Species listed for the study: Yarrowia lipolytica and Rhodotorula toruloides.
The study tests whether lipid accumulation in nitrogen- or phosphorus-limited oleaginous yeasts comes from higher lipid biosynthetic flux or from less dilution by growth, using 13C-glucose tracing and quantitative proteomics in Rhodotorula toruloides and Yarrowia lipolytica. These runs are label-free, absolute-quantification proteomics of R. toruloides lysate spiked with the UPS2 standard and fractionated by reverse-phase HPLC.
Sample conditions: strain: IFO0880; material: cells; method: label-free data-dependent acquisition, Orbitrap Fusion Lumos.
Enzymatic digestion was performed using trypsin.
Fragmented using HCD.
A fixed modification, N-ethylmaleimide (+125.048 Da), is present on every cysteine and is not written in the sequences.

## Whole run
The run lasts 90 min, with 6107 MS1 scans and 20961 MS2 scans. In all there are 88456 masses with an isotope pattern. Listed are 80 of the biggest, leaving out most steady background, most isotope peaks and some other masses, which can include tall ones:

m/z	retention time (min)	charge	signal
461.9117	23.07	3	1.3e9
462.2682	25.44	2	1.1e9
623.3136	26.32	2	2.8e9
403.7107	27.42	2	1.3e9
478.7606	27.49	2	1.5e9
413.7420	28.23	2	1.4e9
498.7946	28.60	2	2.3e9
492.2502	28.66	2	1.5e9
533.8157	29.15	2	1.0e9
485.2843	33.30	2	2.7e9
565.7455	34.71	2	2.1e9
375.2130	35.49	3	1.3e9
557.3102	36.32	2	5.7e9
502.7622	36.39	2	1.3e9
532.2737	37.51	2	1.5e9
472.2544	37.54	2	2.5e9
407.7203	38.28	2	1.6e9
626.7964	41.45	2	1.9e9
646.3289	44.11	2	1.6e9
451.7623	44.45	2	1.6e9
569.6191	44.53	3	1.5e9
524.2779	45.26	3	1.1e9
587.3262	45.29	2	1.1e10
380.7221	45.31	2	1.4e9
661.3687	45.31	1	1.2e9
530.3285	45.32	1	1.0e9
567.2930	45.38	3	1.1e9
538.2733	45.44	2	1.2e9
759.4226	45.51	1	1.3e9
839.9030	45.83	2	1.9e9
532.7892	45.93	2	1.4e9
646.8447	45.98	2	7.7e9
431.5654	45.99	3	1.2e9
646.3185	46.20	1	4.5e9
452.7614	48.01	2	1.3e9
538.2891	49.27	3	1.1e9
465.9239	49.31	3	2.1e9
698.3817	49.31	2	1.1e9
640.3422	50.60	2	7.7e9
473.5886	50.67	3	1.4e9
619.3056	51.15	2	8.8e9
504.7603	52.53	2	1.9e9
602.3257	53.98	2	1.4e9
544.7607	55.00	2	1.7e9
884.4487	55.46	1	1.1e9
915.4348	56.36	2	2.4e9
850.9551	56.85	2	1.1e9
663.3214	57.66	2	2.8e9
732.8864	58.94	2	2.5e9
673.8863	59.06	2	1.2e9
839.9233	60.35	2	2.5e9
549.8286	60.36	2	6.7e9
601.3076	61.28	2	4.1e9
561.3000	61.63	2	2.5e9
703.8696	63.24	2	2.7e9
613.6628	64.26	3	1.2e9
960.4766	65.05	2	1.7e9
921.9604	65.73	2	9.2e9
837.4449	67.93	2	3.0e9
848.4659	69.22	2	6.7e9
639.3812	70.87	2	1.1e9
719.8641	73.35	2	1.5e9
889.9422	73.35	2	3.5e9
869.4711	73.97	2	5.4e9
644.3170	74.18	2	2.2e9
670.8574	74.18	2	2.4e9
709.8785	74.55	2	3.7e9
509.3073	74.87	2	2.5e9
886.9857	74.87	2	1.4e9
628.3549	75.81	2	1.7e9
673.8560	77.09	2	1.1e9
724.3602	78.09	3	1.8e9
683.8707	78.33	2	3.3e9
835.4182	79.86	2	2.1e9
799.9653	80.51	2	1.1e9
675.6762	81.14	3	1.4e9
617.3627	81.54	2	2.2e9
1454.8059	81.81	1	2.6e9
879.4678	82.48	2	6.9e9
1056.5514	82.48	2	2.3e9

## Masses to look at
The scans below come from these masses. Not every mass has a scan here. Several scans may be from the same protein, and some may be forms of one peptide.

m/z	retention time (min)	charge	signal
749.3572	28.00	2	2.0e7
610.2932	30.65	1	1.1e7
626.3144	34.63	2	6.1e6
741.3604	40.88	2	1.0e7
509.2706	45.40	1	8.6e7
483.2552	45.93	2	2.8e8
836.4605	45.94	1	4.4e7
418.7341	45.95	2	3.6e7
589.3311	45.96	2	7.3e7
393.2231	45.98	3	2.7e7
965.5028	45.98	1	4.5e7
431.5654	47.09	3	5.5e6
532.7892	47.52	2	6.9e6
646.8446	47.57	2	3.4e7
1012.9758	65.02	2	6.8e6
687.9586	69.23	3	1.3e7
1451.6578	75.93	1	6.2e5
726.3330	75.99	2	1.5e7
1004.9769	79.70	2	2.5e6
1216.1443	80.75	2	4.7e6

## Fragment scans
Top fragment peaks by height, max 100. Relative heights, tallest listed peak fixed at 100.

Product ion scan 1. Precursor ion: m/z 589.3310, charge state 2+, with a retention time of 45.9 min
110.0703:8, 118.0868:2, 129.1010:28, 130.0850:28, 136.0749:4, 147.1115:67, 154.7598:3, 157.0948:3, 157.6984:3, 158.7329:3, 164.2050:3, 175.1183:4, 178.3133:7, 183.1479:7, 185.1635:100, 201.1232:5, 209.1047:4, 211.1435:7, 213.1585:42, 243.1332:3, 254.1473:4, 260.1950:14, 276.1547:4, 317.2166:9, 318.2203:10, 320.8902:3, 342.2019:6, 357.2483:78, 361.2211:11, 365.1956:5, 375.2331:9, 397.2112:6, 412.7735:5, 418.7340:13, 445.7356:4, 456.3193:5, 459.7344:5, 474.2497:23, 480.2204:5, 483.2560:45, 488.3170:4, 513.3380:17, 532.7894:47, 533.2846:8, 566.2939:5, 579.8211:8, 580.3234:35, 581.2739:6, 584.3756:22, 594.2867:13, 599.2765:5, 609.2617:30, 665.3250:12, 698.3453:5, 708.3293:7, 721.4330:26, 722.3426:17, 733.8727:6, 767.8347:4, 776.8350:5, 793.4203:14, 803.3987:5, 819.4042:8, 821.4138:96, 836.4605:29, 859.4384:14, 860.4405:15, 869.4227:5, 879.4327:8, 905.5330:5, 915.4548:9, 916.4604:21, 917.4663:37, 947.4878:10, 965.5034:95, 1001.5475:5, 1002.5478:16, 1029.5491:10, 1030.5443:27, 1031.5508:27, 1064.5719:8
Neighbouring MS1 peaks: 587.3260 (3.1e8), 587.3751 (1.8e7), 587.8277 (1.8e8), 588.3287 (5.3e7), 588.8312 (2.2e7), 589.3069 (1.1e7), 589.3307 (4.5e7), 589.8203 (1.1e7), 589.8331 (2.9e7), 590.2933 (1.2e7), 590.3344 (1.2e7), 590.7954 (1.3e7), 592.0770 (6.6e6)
Peak assignments: 147.1115 is y1, 260.1950 is y2, 357.2483 is y3, 456.3193 is y4, 513.3380 is y5, 584.3756 is y6, 721.4330 is y7, 361.2211 is y7²⁺, 836.4605 is y8, 418.7340 is y8²⁺, 965.5034 is y9, 483.2560 is y9²⁺, 1064.5719 is y10, 532.7894 is y10²⁺, 213.1585 is b2, 342.2019 is b3, 594.2867 is b5, 665.3250 is b6, 722.3426 is b7, 821.4138 is b8, 459.7344 is b9²⁺, 1031.5508 is b10, 129.1010 is y1-H2O, 130.0850 is y1-NH3, 947.4878 is y9-H2O, 474.2497 is y9-H2O²⁺, 803.3987 is b8-H2O, 185.1635 is a2, 566.2939 is a5, 793.4203 is a8, 580.3234 is p-H2O²⁺, 183.1479 is internal-PL-CO, 209.1047 is internal-HA, 211.1435 is internal-PL, 254.1473 is internal-GVP, 365.1956 is internal-HAGV, 110.0703 is imm H
Proposed peptide: LVEDHAGVPLK
Reliability: very high, 99%
Next best: nothing close
From: Elongation factor 2 (AAT19DRAFT_14093, A0A2T0AAN7)

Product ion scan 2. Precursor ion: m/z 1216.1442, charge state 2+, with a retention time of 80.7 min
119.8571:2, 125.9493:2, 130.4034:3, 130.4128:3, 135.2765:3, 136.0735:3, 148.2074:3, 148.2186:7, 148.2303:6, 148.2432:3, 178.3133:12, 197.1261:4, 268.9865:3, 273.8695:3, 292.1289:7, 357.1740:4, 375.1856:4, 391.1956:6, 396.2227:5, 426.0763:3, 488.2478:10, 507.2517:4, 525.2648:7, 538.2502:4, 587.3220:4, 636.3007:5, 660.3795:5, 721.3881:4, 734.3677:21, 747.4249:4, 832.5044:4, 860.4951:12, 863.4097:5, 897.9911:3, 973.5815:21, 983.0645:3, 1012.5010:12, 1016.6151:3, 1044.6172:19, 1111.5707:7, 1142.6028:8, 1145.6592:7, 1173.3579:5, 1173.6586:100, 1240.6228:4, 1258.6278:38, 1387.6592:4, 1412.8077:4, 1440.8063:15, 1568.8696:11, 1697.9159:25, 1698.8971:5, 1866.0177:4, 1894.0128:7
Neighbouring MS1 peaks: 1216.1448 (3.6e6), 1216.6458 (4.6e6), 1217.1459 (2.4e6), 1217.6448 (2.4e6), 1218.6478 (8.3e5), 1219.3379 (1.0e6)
Peak assignments: 375.1856 is y3, 538.2502 is y4, 734.3677 is y6, 863.4097 is y7, 1258.6278 is y11, 1387.6592 is y12, 660.3795 is b6, 860.4951 is b8, 973.5815 is b9, 1044.6172 is b10, 1173.6586 is b11, 1440.8063 is b14, 1568.8696 is b15, 1697.9159 is b16, 897.9911 is b17²⁺, 1894.0128 is b18, 1142.6028 is b21²⁺, 357.1740 is y3-H2O, 1240.6228 is y11-H2O, 832.5044 is a8, 1016.6151 is a10, 1145.6592 is a11, 197.1261 is internal-PV, 292.1289 is internal-YQ, 391.1956 is internal-VYQ, 396.2227 is internal-PGLQ, 488.2478 is internal-PVYQ, 525.2648 is internal-PGLQE, 136.0735 is imm Y
Proposed peptide: RVVYAASLLAEPGLQEPVYQVE
Reliability: very high, 99%
Next best: nothing close
From: Elongation factor 2 (AAT19DRAFT_14093, A0A2T0AAN7)

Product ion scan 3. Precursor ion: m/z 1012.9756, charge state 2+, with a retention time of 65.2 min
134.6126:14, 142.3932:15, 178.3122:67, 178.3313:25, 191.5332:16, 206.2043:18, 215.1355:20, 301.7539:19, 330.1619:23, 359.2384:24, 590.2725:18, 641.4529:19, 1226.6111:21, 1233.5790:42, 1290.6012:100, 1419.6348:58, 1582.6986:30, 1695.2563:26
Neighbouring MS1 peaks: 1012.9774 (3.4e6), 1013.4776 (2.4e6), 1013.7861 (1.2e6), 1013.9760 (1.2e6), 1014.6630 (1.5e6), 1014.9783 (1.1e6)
Peak assignments: 359.2384 is y3, 1233.5790 is y11, 1290.6012 is y12, 1419.6348 is y13, 1582.6986 is y14, 330.1619 is b3
Proposed peptide: VETLYEGPM[Oxidation]DDESAIAIR
Reliability: high, 90%
Next best: nothing close
From: Elongation factor 2 (AAT19DRAFT_14093, A0A2T0AAN7)

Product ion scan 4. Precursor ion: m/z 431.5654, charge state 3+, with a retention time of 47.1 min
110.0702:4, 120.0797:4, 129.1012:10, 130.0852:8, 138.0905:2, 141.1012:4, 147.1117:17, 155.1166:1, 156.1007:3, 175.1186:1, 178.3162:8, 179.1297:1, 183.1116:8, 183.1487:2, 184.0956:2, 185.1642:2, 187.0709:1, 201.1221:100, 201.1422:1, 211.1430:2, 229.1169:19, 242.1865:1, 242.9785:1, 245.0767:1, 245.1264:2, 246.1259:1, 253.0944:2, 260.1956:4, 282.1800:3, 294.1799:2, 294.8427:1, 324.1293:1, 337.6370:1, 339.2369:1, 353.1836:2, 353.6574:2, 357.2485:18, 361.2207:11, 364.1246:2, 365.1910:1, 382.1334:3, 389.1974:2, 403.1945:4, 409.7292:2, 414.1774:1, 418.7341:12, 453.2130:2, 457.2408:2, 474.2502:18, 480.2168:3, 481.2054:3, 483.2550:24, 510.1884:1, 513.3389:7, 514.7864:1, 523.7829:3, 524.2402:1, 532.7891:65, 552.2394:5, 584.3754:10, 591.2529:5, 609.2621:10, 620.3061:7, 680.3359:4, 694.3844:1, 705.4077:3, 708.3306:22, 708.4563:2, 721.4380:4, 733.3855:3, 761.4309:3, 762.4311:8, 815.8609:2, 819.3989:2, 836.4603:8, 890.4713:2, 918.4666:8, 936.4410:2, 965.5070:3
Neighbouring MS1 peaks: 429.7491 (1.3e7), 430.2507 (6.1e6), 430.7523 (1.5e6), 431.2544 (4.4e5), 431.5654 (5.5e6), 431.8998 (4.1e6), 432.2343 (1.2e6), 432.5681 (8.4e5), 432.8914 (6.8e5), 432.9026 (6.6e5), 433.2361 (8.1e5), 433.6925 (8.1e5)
Compared with scan 1, the neutral mass is about 115.03 Da heavier. Recurring here: that scan's y6, y7, y7²⁺, y8, y8²⁺, y9, y9²⁺ and y10²⁺. Moved by the same mass: scan 1's b8 to 936.4410 (b9 here).
Peak assignments: 147.1117 is y1, 260.1956 is y2, 357.2485 is y3, 179.1297 is y3²⁺, 513.3389 is y5, 584.3754 is y6, 721.4380 is y7, 361.2207 is y7²⁺, 836.4603 is y8, 418.7341 is y8²⁺, 965.5070 is y9, 483.2550 is y9²⁺, 532.7891 is y10²⁺, 229.1169 is b2, 936.4410 is b9, 129.1012 is y1-H2O, 130.0852 is y1-NH3, 242.1865 is y2-H2O, 339.2369 is y3-H2O, 409.7292 is y8-H2O²⁺, 474.2502 is y9-H2O²⁺, 523.7829 is y10-H2O²⁺, 201.1221 is a2, 183.1487 is internal-PL-CO, 211.1430 is internal-PL, 245.0767 is internal-ED, 253.0944 is internal-DH, 324.1293 is internal-DHA, 364.1246 is internal-EDH-H2O, 365.1910 is internal-HAGV, 382.1334 is internal-EDH, 481.2054 is internal-VEDH, 110.0702 is imm H
Proposed peptide: DLVEDHAGVPLK
Reliability: very high, 99%
Next best: nothing close
From: Elongation factor 2 (AAT19DRAFT_14093, A0A2T0AAN7)

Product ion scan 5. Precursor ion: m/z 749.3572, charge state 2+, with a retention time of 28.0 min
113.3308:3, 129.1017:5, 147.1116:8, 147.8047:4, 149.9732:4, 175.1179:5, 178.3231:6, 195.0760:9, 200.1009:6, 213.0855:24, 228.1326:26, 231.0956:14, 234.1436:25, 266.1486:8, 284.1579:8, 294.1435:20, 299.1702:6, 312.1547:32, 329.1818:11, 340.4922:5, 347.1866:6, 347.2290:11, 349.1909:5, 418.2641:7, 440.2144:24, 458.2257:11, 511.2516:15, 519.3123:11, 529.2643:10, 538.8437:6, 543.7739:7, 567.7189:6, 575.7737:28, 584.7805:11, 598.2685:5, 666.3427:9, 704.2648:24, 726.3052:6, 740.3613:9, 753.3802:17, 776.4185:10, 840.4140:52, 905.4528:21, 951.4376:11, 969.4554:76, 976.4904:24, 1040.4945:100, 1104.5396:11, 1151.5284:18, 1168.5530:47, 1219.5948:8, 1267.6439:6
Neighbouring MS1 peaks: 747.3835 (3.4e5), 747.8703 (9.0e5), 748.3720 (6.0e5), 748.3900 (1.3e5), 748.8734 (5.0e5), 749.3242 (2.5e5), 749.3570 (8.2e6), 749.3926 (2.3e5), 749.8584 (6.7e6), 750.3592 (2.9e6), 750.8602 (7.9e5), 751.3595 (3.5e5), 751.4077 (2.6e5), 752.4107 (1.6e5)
Peak assignments: 147.1116 is y1, 234.1436 is y2, 347.2290 is y3, 418.2641 is y4, 519.3123 is y5, 666.3427 is y6, 753.3802 is y7, 840.4140 is y8, 969.4554 is y9, 1040.4945 is y10, 1168.5530 is y11, 584.7805 is y11²⁺, 231.0956 is b2, 458.2257 is b4, 529.2643 is b5, 129.1017 is y1-H2O, 776.4185 is y8-CH4SO, 905.4528 is y9-CH4SO, 951.4376 is y9-H2O, 976.4904 is y10-CH4SO, 1151.5284 is y11-NH3, 575.7737 is y11-H2O²⁺, 213.0855 is b2-H2O, 312.1547 is b3-H2O, 440.2144 is b4-H2O, 511.2516 is b5-H2O, 740.3613 is p-H2O²⁺, 200.1009 is internal-QA, 228.1326 is internal-VQ, 299.1702 is internal-VQA, 329.1818 is internal-TVQ
Proposed peptide: ETVQAESSM[Oxidation]TALSK
Reliability: very high, 99%
Next best: nothing close
From: Elongation factor 2 (AAT19DRAFT_14093, A0A2T0AAN7)

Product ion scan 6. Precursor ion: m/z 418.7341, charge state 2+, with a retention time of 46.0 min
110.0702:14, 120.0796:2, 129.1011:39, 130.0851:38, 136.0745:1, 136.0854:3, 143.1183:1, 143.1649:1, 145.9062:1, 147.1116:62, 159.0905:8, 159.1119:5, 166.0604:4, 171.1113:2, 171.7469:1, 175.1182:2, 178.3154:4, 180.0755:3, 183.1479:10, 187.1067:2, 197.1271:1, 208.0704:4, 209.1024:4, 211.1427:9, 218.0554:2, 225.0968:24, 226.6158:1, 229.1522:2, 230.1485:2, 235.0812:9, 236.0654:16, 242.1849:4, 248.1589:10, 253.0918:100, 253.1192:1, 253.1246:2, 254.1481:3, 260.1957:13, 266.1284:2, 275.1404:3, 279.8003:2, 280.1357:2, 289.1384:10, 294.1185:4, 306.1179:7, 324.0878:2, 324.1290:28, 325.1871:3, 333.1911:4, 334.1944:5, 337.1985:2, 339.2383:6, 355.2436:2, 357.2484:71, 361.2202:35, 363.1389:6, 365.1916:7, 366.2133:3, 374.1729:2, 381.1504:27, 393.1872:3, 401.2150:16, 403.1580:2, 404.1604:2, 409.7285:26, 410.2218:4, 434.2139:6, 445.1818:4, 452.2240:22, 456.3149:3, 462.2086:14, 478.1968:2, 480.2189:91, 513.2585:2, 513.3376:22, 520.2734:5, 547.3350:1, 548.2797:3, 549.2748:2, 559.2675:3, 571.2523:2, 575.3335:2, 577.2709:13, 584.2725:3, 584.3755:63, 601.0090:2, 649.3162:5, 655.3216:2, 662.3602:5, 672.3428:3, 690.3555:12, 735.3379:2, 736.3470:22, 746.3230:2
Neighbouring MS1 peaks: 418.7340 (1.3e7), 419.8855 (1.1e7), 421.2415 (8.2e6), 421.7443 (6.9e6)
Relative to scan 1, the neutral mass is about 341.19 Da lighter. The two peak together, so the shorter may have broken off the longer in the ion source. Recurring here: scan 1's y1, y2, y3, y4, y5, y6 and y7²⁺. Shifted by that mass, divided by the ion's charge: that scan's b5 to 253.0918 (b2 here), b6 to 324.1290 (b3 here), b7 to 381.1504 (b4 here), b8 to 480.2189 (b5 here), b9²⁺ to 289.1384 (b6²⁺ here).
Peak assignments: 147.1116 is y1, 260.1957 is y2, 357.2484 is y3, 456.3149 is y4, 513.3376 is y5, 584.3755 is y6, 361.2202 is y7²⁺, 253.0918 is b2, 324.1290 is b3, 381.1504 is b4, 480.2189 is b5, 577.2709 is b6, 289.1384 is b6²⁺, 690.3555 is b7, 129.1011 is y1-H2O, 130.0851 is y1-NH3, 242.1849 is y2-H2O, 339.2383 is y3-H2O, 235.0812 is b2-H2O, 306.1179 is b3-H2O, 363.1389 is b4-H2O, 462.2086 is b5-H2O, 280.1357 is b6-H2O²⁺, 672.3428 is b7-H2O, 225.0968 is a2, 452.2240 is a5, 549.2748 is a6, 662.3602 is a7, 409.7285 is p-H2O²⁺, 410.2218 is p-NH3²⁺, 183.1479 is internal-PL-CO, 197.1271 is internal-VP, 209.1024 is internal-HA, 211.1427 is internal-PL, 254.1481 is internal-GVP, 325.1871 is internal-AGVP, 365.1916 is internal-HAGV, 110.0702 is imm H
Proposed peptide: DHAGVPLK
Reliability: very high, 99%
Next best: nothing close
From: Elongation factor 2 (AAT19DRAFT_14093, A0A2T0AAN7)

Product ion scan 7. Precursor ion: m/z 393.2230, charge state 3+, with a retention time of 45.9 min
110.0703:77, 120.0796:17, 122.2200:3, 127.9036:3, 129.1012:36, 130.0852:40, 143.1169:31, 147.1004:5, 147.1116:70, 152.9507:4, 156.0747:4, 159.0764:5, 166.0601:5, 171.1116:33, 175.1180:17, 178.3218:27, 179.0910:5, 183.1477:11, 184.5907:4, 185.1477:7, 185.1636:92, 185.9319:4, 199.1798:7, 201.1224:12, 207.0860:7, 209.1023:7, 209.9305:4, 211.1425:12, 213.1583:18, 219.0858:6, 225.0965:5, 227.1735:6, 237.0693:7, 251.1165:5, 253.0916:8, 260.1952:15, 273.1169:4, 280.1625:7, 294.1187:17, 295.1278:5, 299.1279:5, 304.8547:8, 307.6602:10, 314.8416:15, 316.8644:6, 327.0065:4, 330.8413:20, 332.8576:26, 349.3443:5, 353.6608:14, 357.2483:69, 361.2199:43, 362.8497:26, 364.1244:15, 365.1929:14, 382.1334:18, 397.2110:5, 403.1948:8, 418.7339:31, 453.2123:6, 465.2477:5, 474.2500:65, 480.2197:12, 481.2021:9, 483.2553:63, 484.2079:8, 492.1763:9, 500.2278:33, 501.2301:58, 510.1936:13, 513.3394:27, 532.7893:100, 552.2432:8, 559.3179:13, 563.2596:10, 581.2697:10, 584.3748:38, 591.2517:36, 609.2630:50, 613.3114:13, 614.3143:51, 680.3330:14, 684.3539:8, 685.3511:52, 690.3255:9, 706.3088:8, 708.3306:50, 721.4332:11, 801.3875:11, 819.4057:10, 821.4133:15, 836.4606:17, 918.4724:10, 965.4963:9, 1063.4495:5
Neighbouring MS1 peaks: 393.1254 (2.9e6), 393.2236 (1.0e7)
The same neutral mass as scan 1, at another charge and at about the same time. Recurring here: that scan's y6, y7, y7²⁺, y8, y8²⁺, y9, y9²⁺ and y10²⁺.
Peak assignments: 147.1116 is y1, 260.1952 is y2, 357.2483 is y3, 513.3394 is y5, 584.3748 is y6, 721.4332 is y7, 361.2199 is y7²⁺, 836.4606 is y8, 418.7339 is y8²⁺, 965.4963 is y9, 483.2553 is y9²⁺, 532.7893 is y10²⁺, 213.1583 is b2, 821.4133 is b8, 918.4724 is b9, 129.1012 is y1-H2O, 130.0852 is y1-NH3, 474.2500 is y9-H2O²⁺, 185.1636 is a2, 183.1477 is internal-PL-CO, 209.1023 is internal-HA, 211.1425 is internal-PL, 225.0965 is internal-DH-CO, 253.0916 is internal-DH, 364.1244 is internal-EDH-H2O, 365.1929 is internal-HAGV, 382.1334 is internal-EDH, 481.2021 is internal-VEDH, 110.0703 is imm H
Proposed peptide: LVEDHAGVPLK
Reliability: very high, 99%
Next best: nothing close
From: Elongation factor 2 (AAT19DRAFT_14093, A0A2T0AAN7)

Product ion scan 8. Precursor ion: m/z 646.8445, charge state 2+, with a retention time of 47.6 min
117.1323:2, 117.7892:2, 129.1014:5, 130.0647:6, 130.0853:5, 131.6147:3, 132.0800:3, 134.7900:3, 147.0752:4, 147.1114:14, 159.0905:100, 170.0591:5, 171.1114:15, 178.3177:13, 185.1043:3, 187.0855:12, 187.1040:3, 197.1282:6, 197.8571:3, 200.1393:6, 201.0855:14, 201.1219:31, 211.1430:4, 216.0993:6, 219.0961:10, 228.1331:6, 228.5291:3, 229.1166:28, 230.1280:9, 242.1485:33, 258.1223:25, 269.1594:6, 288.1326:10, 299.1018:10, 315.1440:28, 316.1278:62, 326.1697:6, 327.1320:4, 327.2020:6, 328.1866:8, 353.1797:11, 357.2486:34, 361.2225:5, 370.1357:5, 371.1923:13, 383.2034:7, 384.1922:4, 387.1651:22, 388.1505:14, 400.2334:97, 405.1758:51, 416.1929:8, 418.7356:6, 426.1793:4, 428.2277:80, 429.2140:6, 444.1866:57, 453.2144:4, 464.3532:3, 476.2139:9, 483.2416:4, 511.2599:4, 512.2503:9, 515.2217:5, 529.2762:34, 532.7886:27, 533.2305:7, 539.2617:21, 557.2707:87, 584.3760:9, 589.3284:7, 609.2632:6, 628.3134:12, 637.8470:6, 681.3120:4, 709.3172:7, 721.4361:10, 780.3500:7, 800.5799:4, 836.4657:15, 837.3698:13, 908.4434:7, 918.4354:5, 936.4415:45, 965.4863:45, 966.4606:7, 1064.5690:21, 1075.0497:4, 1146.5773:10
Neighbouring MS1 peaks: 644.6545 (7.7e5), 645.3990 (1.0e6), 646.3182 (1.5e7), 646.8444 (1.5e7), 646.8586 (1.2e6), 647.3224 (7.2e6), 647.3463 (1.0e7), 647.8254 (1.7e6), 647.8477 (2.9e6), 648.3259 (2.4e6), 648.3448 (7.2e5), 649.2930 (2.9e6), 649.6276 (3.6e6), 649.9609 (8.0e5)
The same neutral mass as scan 4, at another charge and at about the same time. The peaks in common include that scan's y3, y6, y7, y7²⁺, y8, y8²⁺, y9 and y10²⁺.
Peak assignments: 147.1114 is y1, 357.2486 is y3, 584.3760 is y6, 721.4361 is y7, 361.2225 is y7²⁺, 836.4657 is y8, 418.7356 is y8²⁺, 965.4863 is y9, 1064.5690 is y10, 532.7886 is y10²⁺, 589.3284 is y11²⁺, 229.1166 is b2, 328.1866 is b3, 709.3172 is b6, 780.3500 is b7, 837.3698 is b8, 936.4415 is b9, 1146.5773 is b11, 129.1014 is y1-H2O, 130.0853 is y1-NH3, 918.4354 is b9-H2O, 201.1219 is a2, 908.4434 is a9, 637.8470 is p-H2O²⁺, 228.1331 is internal-AGV
Proposed peptide: DLVEDHAGVPLK
Reliability: very high, 99%
Next best: nothing close
From: Elongation factor 2 (AAT19DRAFT_14093, A0A2T0AAN7)

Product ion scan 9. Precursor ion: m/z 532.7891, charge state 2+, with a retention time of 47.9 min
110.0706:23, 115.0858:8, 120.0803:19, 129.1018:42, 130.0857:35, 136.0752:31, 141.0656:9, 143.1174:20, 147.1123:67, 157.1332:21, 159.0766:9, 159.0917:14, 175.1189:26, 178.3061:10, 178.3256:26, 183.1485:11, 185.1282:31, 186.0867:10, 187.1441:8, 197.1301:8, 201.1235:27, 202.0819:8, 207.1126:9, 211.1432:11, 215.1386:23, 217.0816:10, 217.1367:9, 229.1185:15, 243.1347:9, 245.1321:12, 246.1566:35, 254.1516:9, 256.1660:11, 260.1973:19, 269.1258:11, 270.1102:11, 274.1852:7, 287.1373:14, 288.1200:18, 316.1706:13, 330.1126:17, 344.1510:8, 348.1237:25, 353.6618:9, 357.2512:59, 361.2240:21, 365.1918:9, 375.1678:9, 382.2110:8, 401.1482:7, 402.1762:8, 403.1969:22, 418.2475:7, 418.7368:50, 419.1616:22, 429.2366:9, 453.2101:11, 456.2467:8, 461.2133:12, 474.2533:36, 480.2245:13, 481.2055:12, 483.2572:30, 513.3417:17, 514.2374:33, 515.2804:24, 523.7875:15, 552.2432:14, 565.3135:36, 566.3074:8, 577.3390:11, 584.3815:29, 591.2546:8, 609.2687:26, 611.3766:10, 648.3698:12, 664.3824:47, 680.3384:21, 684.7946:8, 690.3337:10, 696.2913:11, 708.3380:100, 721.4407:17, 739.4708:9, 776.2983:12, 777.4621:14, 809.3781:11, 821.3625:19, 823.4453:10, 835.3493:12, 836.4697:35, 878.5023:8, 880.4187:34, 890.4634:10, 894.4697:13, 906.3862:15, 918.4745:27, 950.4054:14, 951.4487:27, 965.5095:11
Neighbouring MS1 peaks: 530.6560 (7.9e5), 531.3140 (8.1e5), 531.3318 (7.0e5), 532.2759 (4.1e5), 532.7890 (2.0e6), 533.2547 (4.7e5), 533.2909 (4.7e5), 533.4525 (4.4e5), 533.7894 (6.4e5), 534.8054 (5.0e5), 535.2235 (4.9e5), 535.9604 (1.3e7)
Compared with scan 7, the neutral mass is about 113.08 Da lighter. Recurring here: scan 7's y5, y6, y7, y7²⁺, y8, y8²⁺, y9 and y9²⁺. Shifted by that mass: scan 7's b8 to 708.3380 (b7 here).
Peak assignments: 147.1123 is y1, 260.1973 is y2, 357.2512 is y3, 513.3417 is y5, 584.3815 is y6, 721.4407 is y7, 361.2240 is y7²⁺, 836.4697 is y8, 418.7368 is y8²⁺, 965.5095 is y9, 483.2572 is y9²⁺, 229.1185 is b2, 344.1510 is b3, 481.2055 is b4, 552.2432 is b5, 609.2687 is b6, 708.3380 is b7, 403.1969 is b8²⁺, 918.4745 is b9, 129.1018 is y1-H2O, 130.0857 is y1-NH3, 474.2533 is y9-H2O²⁺, 591.2546 is b6-H2O, 690.3337 is b7-H2O, 201.1235 is a2, 453.2101 is a4, 680.3384 is a7, 523.7875 is p-H2O²⁺, 254.1516 is internal-GVP, 365.1918 is internal-HAGV, 110.0706 is imm H
Proposed peptide: VEDHAGVPLK
Reliability: very high, 99%
Next best: nothing close
From: Elongation factor 2 (AAT19DRAFT_14093, A0A2T0AAN7)

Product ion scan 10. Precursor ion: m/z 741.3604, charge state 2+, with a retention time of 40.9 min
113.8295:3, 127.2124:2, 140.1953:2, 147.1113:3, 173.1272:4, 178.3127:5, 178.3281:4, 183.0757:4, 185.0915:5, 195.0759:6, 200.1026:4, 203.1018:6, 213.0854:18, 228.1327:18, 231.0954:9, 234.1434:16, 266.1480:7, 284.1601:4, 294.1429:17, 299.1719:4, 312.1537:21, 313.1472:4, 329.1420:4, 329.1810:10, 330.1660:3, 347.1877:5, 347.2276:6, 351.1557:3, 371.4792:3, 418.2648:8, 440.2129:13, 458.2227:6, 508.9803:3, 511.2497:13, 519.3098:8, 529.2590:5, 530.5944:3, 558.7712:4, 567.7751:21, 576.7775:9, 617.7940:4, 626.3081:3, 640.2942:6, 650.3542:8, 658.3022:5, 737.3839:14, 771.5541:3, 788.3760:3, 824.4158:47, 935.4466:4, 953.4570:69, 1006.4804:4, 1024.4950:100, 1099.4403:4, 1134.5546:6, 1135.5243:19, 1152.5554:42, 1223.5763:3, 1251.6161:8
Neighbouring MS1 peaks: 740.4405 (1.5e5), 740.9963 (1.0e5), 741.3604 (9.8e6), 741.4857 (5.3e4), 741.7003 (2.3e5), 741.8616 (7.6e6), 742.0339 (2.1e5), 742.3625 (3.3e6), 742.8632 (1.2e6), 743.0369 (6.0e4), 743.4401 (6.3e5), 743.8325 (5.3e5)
Against scan 5, this peptide measures about 15.99 Da lighter. Shared peaks include scan 5's b2, b4, b5, y1, y2, y3, y4 and y5. Moved by the same mass: that scan's y6 to 650.3542, y7 to 737.3839, y8 to 824.4158, y9 to 953.4570, y10 to 1024.4950.
Peak assignments: 147.1113 is y1, 234.1434 is y2, 347.2276 is y3, 418.2648 is y4, 519.3098 is y5, 650.3542 is y6, 737.3839 is y7, 824.4158 is y8, 953.4570 is y9, 1024.4950 is y10, 1152.5554 is y11, 576.7775 is y11²⁺, 1251.6161 is y12, 626.3081 is y12²⁺, 231.0954 is b2, 330.1660 is b3, 458.2227 is b4, 529.2590 is b5, 658.3022 is b6, 935.4466 is y9-H2O, 1006.4804 is y10-H2O, 1134.5546 is y11-H2O, 1135.5243 is y11-NH3, 567.7751 is y11-H2O²⁺, 617.7940 is y12-NH3²⁺, 213.0854 is b2-H2O, 312.1537 is b3-H2O, 440.2129 is b4-H2O, 511.2497 is b5-H2O, 640.2942 is b6-H2O, 203.1018 is a2, 200.1026 is internal-QA, 228.1327 is internal-VQ, 299.1719 is internal-VQA, 329.1420 is internal-QAE, 329.1810 is internal-TVQ
Proposed peptide: ETVQAESSMTALSK
Reliability: very high, 99%
Next best: nothing close
From: Elongation factor 2 (AAT19DRAFT_14093, A0A2T0AAN7)

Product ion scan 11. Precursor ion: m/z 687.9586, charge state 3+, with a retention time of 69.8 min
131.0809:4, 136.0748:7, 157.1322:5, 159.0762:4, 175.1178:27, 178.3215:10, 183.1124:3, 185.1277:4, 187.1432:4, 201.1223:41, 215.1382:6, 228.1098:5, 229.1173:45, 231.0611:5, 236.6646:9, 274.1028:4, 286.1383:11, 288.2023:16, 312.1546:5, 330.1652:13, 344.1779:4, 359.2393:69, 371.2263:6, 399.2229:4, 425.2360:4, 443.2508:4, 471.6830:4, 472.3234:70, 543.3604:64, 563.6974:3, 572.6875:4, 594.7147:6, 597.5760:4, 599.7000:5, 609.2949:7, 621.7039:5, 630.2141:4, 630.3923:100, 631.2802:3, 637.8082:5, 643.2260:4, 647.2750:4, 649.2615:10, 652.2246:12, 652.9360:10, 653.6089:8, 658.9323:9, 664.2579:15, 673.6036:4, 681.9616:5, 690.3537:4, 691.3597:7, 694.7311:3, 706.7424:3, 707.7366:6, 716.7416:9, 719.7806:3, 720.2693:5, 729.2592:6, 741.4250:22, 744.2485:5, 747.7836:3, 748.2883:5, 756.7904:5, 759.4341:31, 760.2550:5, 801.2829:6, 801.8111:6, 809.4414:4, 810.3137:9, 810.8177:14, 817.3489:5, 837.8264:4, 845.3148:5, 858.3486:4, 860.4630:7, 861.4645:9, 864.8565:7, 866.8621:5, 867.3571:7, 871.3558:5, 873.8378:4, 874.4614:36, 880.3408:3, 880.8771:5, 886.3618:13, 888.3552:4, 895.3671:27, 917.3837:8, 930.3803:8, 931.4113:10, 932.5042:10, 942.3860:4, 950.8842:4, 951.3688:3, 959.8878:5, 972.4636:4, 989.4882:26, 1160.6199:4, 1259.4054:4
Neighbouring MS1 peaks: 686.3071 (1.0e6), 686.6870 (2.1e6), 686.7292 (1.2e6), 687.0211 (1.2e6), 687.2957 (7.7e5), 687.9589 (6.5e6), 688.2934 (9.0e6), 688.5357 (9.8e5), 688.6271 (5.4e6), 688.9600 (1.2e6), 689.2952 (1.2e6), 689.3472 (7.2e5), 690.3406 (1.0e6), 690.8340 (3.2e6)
Peak assignments: 175.1178 is y1, 288.2023 is y2, 359.2393 is y3, 472.3234 is y4, 236.6646 is y4²⁺, 543.3604 is y5, 630.3923 is y6, 759.4341 is y7, 874.4614 is y8, 989.4882 is y9, 609.2949 is y11²⁺, 637.8082 is y12²⁺, 810.3137 is y14²⁺, 866.8621 is y15²⁺, 917.3837 is y16²⁺, 229.1173 is b2, 330.1652 is b3, 443.2508 is b4, 741.4250 is y7-H2O, 972.4636 is y9-NH3, 719.7806 is y13-H2O²⁺, 720.2693 is y13-NH3²⁺, 858.3486 is y15-NH3²⁺, 312.1546 is b3-H2O, 425.2360 is b4-H2O, 201.1223 is a2, 681.9616 is p-H2O³⁺, 131.0809 is internal-SA-CO, 157.1322 is internal-AI-CO, 159.0762 is internal-SA, 185.1277 is internal-AI, 187.1432 is internal-TL-CO, 215.1382 is internal-TL, 231.0611 is internal-DD, 136.0748 is imm Y, 810.8177 is y14²⁺ isotope, 867.3571 is y15²⁺ isotope
Proposed peptide: VETLYEGPMDDESAIAIR + an iron(III) ion in place of three protons (+52.911 Da) (site open)
Reliability: high, 90%
Next best: nothing close
From: Elongation factor 2 (AAT19DRAFT_14093, A0A2T0AAN7)

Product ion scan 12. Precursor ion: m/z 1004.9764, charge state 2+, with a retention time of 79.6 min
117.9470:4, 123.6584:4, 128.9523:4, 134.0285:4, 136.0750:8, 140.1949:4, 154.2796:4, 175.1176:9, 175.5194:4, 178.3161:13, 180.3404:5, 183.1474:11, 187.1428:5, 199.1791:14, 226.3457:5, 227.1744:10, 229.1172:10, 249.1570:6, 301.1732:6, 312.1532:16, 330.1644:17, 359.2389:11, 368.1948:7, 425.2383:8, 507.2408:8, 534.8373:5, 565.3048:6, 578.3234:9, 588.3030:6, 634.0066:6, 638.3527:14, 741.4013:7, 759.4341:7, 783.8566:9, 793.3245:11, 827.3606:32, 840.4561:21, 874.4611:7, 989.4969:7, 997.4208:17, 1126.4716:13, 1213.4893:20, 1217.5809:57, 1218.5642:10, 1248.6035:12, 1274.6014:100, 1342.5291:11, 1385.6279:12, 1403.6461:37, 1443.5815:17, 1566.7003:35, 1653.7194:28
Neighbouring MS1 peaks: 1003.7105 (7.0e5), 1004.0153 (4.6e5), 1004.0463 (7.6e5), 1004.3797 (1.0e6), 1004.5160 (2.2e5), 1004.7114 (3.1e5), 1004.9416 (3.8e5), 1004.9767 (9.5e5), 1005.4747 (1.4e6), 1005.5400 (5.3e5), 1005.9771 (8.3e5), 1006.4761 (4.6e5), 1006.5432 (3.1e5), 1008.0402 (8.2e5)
Compared with scan 3, this peptide measures about 16.00 Da lighter. The peaks in common include that scan's b3 and y3. Shifted by that mass: that scan's y11 to 1217.5809, y12 to 1274.6014, y13 to 1403.6461, y14 to 1566.7003.
Peak assignments: 175.1176 is y1, 359.2389 is y3, 759.4341 is y7, 874.4611 is y8, 989.4969 is y9, 1217.5809 is y11, 1274.6014 is y12, 1403.6461 is y13, 1566.7003 is y14, 783.8566 is y14²⁺, 229.1172 is b2, 330.1644 is b3, 1385.6279 is y13-H2O, 312.1532 is b3-H2O, 425.2383 is b4-H2O, 588.3030 is b5-H2O, 507.2408 is internal-ETLY, 136.0750 is imm Y
Proposed peptide: VETLYEGPMDDESAIAIR
Reliability: very high, 99%
Next best: nothing close
From: Elongation factor 2 (AAT19DRAFT_14093, A0A2T0AAN7)

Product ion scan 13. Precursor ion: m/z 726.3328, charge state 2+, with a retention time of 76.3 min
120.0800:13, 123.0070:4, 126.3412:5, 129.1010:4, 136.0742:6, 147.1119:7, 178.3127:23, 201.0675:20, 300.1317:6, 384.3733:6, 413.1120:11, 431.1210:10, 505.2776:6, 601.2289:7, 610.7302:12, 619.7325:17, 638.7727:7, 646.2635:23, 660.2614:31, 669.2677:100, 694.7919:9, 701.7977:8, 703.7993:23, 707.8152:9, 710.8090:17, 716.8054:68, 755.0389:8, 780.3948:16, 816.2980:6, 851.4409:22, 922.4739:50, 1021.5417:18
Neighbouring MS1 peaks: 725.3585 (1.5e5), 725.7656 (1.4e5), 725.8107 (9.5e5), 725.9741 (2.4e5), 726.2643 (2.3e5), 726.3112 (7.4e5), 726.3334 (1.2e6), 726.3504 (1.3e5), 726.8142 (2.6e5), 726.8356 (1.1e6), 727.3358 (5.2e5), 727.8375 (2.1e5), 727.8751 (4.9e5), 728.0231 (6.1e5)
Peak assignments: 147.1119 is y1, 505.2776 is y4, 780.3948 is y6, 851.4409 is y7, 922.4739 is y8, 1021.5417 is y9, 431.1210 is b3, 601.2289 is b5, 129.1010 is y1-H2O, 413.1120 is b3-H2O, 120.0800 is imm F
Proposed peptide: DSCVAAFQWATK
Reliability: very high, 99%
Next best: nothing close
From: Elongation factor 2 (AAT19DRAFT_14093, A0A2T0AAN7)

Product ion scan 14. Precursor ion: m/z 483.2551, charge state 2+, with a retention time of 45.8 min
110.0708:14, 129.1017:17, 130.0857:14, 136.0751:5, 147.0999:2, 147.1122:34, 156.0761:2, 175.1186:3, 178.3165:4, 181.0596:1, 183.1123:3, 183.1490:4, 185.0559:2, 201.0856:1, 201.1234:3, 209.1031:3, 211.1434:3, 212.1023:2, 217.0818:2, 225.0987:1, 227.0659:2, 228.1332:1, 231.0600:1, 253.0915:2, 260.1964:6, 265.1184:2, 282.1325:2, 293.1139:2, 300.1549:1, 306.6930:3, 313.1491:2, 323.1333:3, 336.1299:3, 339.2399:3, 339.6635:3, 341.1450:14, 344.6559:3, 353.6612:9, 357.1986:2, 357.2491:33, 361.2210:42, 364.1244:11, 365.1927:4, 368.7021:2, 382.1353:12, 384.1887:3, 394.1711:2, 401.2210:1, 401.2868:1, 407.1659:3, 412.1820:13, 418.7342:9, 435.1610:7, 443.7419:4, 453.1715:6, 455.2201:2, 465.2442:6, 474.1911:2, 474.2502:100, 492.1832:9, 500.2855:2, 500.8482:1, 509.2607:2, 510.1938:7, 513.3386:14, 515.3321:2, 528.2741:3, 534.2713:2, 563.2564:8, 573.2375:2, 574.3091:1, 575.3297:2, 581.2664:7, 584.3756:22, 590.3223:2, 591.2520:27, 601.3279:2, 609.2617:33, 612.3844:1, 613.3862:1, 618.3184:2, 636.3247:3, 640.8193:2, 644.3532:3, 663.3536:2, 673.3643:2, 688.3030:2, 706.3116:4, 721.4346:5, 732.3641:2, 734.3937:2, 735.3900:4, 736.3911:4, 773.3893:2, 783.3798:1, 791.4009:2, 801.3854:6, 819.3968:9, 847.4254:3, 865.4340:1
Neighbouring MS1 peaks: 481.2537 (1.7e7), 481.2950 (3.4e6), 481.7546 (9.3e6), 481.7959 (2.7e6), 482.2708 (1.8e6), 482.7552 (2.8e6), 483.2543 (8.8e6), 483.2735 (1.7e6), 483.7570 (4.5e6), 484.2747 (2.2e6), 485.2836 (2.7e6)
Relative to scan 9, the neutral mass is about 99.07 Da lighter. Recurring here: scan 9's y1, y2, y3, y5, y6, y7, y7²⁺ and y8²⁺. Shifted by that mass, divided by the ion's charge: scan 9's b4 to 382.1353 (b3 here), b5 to 453.1715 (b4 here), b6 to 510.1938 (b5 here), b7 to 609.2617 (b6 here), b8²⁺ to 353.6612 (b7²⁺ here).
Peak assignments: 147.1122 is y1, 260.1964 is y2, 357.2491 is y3, 513.3386 is y5, 584.3756 is y6, 721.4346 is y7, 361.2210 is y7²⁺, 418.7342 is y8²⁺, 382.1353 is b3, 453.1715 is b4, 510.1938 is b5, 609.2617 is b6, 706.3116 is b7, 353.6612 is b7²⁺, 819.3968 is b8, 129.1017 is y1-H2O, 130.0857 is y1-NH3, 339.2399 is y3-H2O, 227.0659 is b2-H2O, 364.1244 is b3-H2O, 435.1610 is b4-H2O, 492.1832 is b5-H2O, 591.2520 is b6-H2O, 688.3030 is b7-H2O, 344.6559 is b7-H2O²⁺, 801.3854 is b8-H2O, 217.0818 is a2, 581.2664 is a6, 791.4009 is a8, 474.2502 is p-H2O²⁺, 183.1490 is internal-PL-CO, 209.1031 is internal-HA, 211.1434 is internal-PL, 225.0987 is internal-DH-CO, 228.1332 is internal-AGV, 253.0915 is internal-DH, 365.1927 is internal-HAGV, 110.0708 is imm H
Proposed peptide: EDHAGVPLK
Reliability: very high, 99%
Next best: nothing close
From: Elongation factor 2 (AAT19DRAFT_14093, A0A2T0AAN7)

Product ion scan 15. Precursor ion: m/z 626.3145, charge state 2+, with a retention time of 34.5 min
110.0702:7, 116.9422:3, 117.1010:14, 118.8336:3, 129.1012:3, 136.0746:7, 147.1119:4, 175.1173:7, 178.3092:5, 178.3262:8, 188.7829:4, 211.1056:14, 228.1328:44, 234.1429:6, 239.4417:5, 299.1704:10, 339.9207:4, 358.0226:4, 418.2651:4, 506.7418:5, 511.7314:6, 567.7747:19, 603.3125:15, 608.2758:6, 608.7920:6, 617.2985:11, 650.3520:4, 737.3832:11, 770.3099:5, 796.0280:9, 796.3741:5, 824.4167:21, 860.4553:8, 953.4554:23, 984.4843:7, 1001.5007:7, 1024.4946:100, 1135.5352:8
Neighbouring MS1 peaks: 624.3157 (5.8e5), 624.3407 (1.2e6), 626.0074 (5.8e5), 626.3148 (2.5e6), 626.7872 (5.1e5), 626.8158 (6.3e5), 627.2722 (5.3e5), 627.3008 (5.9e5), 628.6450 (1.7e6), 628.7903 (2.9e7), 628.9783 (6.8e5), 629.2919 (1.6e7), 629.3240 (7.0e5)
Against scan 10, the neutral mass is about 230.09 Da lighter. Recurring here: that scan's y1, y2, y4, y6, y7, y8, y9 and y10. Moved by the same mass: scan 10's b4 to 228.1328 (b2 here), b5 to 299.1704 (b3 here).
Peak assignments: 147.1119 is y1, 234.1429 is y2, 418.2651 is y4, 650.3520 is y6, 737.3832 is y7, 824.4167 is y8, 953.4554 is y9, 1024.4946 is y10, 228.1328 is b2, 299.1704 is b3, 129.1012 is y1-H2O, 1135.5352 is y11-NH3, 567.7747 is y11-H2O²⁺, 211.1056 is b2-NH3
Proposed peptide: VQAESSMTALSK
Reliability: very high, 99%
Next best: nothing close
From: Elongation factor 2 (AAT19DRAFT_14093, A0A2T0AAN7)

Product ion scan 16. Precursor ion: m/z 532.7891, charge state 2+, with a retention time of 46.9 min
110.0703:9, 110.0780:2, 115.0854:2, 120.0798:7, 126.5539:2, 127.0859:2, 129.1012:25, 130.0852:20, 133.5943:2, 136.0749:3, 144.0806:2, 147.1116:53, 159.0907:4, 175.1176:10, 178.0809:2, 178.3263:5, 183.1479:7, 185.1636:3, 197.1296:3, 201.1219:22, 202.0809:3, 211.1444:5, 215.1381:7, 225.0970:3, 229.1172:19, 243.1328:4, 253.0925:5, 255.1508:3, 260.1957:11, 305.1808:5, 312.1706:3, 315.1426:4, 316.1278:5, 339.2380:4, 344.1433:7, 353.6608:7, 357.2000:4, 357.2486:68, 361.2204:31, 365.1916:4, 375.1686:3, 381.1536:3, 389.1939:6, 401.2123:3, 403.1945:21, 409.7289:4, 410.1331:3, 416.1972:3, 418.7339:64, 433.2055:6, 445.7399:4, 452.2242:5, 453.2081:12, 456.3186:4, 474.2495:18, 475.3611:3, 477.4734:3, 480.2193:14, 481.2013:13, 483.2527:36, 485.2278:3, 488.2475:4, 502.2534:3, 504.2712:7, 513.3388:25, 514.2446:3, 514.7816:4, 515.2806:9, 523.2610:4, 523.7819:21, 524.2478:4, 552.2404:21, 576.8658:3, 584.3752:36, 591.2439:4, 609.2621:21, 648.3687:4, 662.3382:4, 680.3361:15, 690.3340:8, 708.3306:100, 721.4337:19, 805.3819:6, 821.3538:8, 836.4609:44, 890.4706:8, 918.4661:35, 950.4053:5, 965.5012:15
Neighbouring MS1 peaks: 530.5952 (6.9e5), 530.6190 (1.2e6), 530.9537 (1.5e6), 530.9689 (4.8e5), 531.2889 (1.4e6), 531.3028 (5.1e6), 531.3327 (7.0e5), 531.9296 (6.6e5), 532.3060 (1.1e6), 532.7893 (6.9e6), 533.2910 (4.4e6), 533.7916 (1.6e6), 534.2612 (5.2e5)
The same precursor as scan 9. Recurring here: scan 9's y5, y6, y7, y7²⁺, y8, y8²⁺, y9 and y9²⁺.
Peak assignments: 147.1116 is y1, 260.1957 is y2, 357.2486 is y3, 456.3186 is y4, 513.3388 is y5, 584.3752 is y6, 721.4337 is y7, 361.2204 is y7²⁺, 836.4609 is y8, 418.7339 is y8²⁺, 965.5012 is y9, 483.2527 is y9²⁺, 229.1172 is b2, 344.1433 is b3, 481.2013 is b4, 552.2404 is b5, 609.2621 is b6, 708.3306 is b7, 805.3819 is b8, 403.1945 is b8²⁺, 918.4661 is b9, 129.1012 is y1-H2O, 130.0852 is y1-NH3, 339.2380 is y3-H2O, 409.7289 is y8-H2O²⁺, 474.2495 is y9-H2O²⁺, 201.1219 is a2, 453.2081 is a4, 524.2478 is a5, 680.3361 is a7, 890.4706 is a9, 523.7819 is p-H2O²⁺, 183.1479 is internal-PL-CO, 197.1296 is internal-VP, 211.1444 is internal-PL, 225.0970 is internal-DH-CO, 253.0925 is internal-DH, 365.1916 is internal-HAGV, 381.1536 is internal-DHAG, 110.0703 is imm H
Proposed peptide: VEDHAGVPLK
Reliability: very high, 99%
Next best: nothing close
From: Elongation factor 2 (AAT19DRAFT_14093, A0A2T0AAN7)

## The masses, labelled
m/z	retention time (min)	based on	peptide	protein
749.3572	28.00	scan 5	ETVQAESSM[Oxidation]TALSK	Elongation factor 2 (A0A2T0AAN7)
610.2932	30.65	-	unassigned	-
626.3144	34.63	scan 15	VQAESSMTALSK	Elongation factor 2 (A0A2T0AAN7)
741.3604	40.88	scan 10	ETVQAESSMTALSK	Elongation factor 2 (A0A2T0AAN7)
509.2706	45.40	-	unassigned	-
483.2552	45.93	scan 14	EDHAGVPLK	Elongation factor 2 (A0A2T0AAN7)
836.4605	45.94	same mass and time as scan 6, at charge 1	DHAGVPLK	Elongation factor 2 (A0A2T0AAN7)
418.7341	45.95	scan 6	DHAGVPLK	Elongation factor 2 (A0A2T0AAN7)
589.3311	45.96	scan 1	LVEDHAGVPLK	Elongation factor 2 (A0A2T0AAN7)
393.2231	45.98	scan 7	LVEDHAGVPLK	Elongation factor 2 (A0A2T0AAN7)
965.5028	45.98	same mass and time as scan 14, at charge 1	EDHAGVPLK	Elongation factor 2 (A0A2T0AAN7)
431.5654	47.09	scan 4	DLVEDHAGVPLK	Elongation factor 2 (A0A2T0AAN7)
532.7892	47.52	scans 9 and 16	VEDHAGVPLK	Elongation factor 2 (A0A2T0AAN7)
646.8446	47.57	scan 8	DLVEDHAGVPLK	Elongation factor 2 (A0A2T0AAN7)
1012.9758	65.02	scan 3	VETLYEGPM[Oxidation]DDESAIAIR	Elongation factor 2 (A0A2T0AAN7)
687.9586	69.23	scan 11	VETLYEGPMDDESAIAIR and an iron(III) ion in place of three protons (+52.911 Da), position not fixed by the fragments	Elongation factor 2 (A0A2T0AAN7)
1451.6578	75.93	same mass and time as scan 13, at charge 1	DSCVAAFQWATK	Elongation factor 2 (A0A2T0AAN7)
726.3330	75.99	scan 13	DSCVAAFQWATK	Elongation factor 2 (A0A2T0AAN7)
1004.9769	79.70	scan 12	VETLYEGPMDDESAIAIR	Elongation factor 2 (A0A2T0AAN7)
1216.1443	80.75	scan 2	RVVYAASLLAEPGLQEPVYQVE	Elongation factor 2 (A0A2T0AAN7)

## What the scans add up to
- Scans 1, 2, 3, 4, 5, 6, 7, 8, 9, 10, 11, 12, 13, 14, 15 and 16: 10 peptides of Elongation factor 2 (AAT19DRAFT_14093, A0A2T0AAN7). These scans cover residues 397-414, 588-599, 609-622, 705-716 and 755-776 of its 886 residues.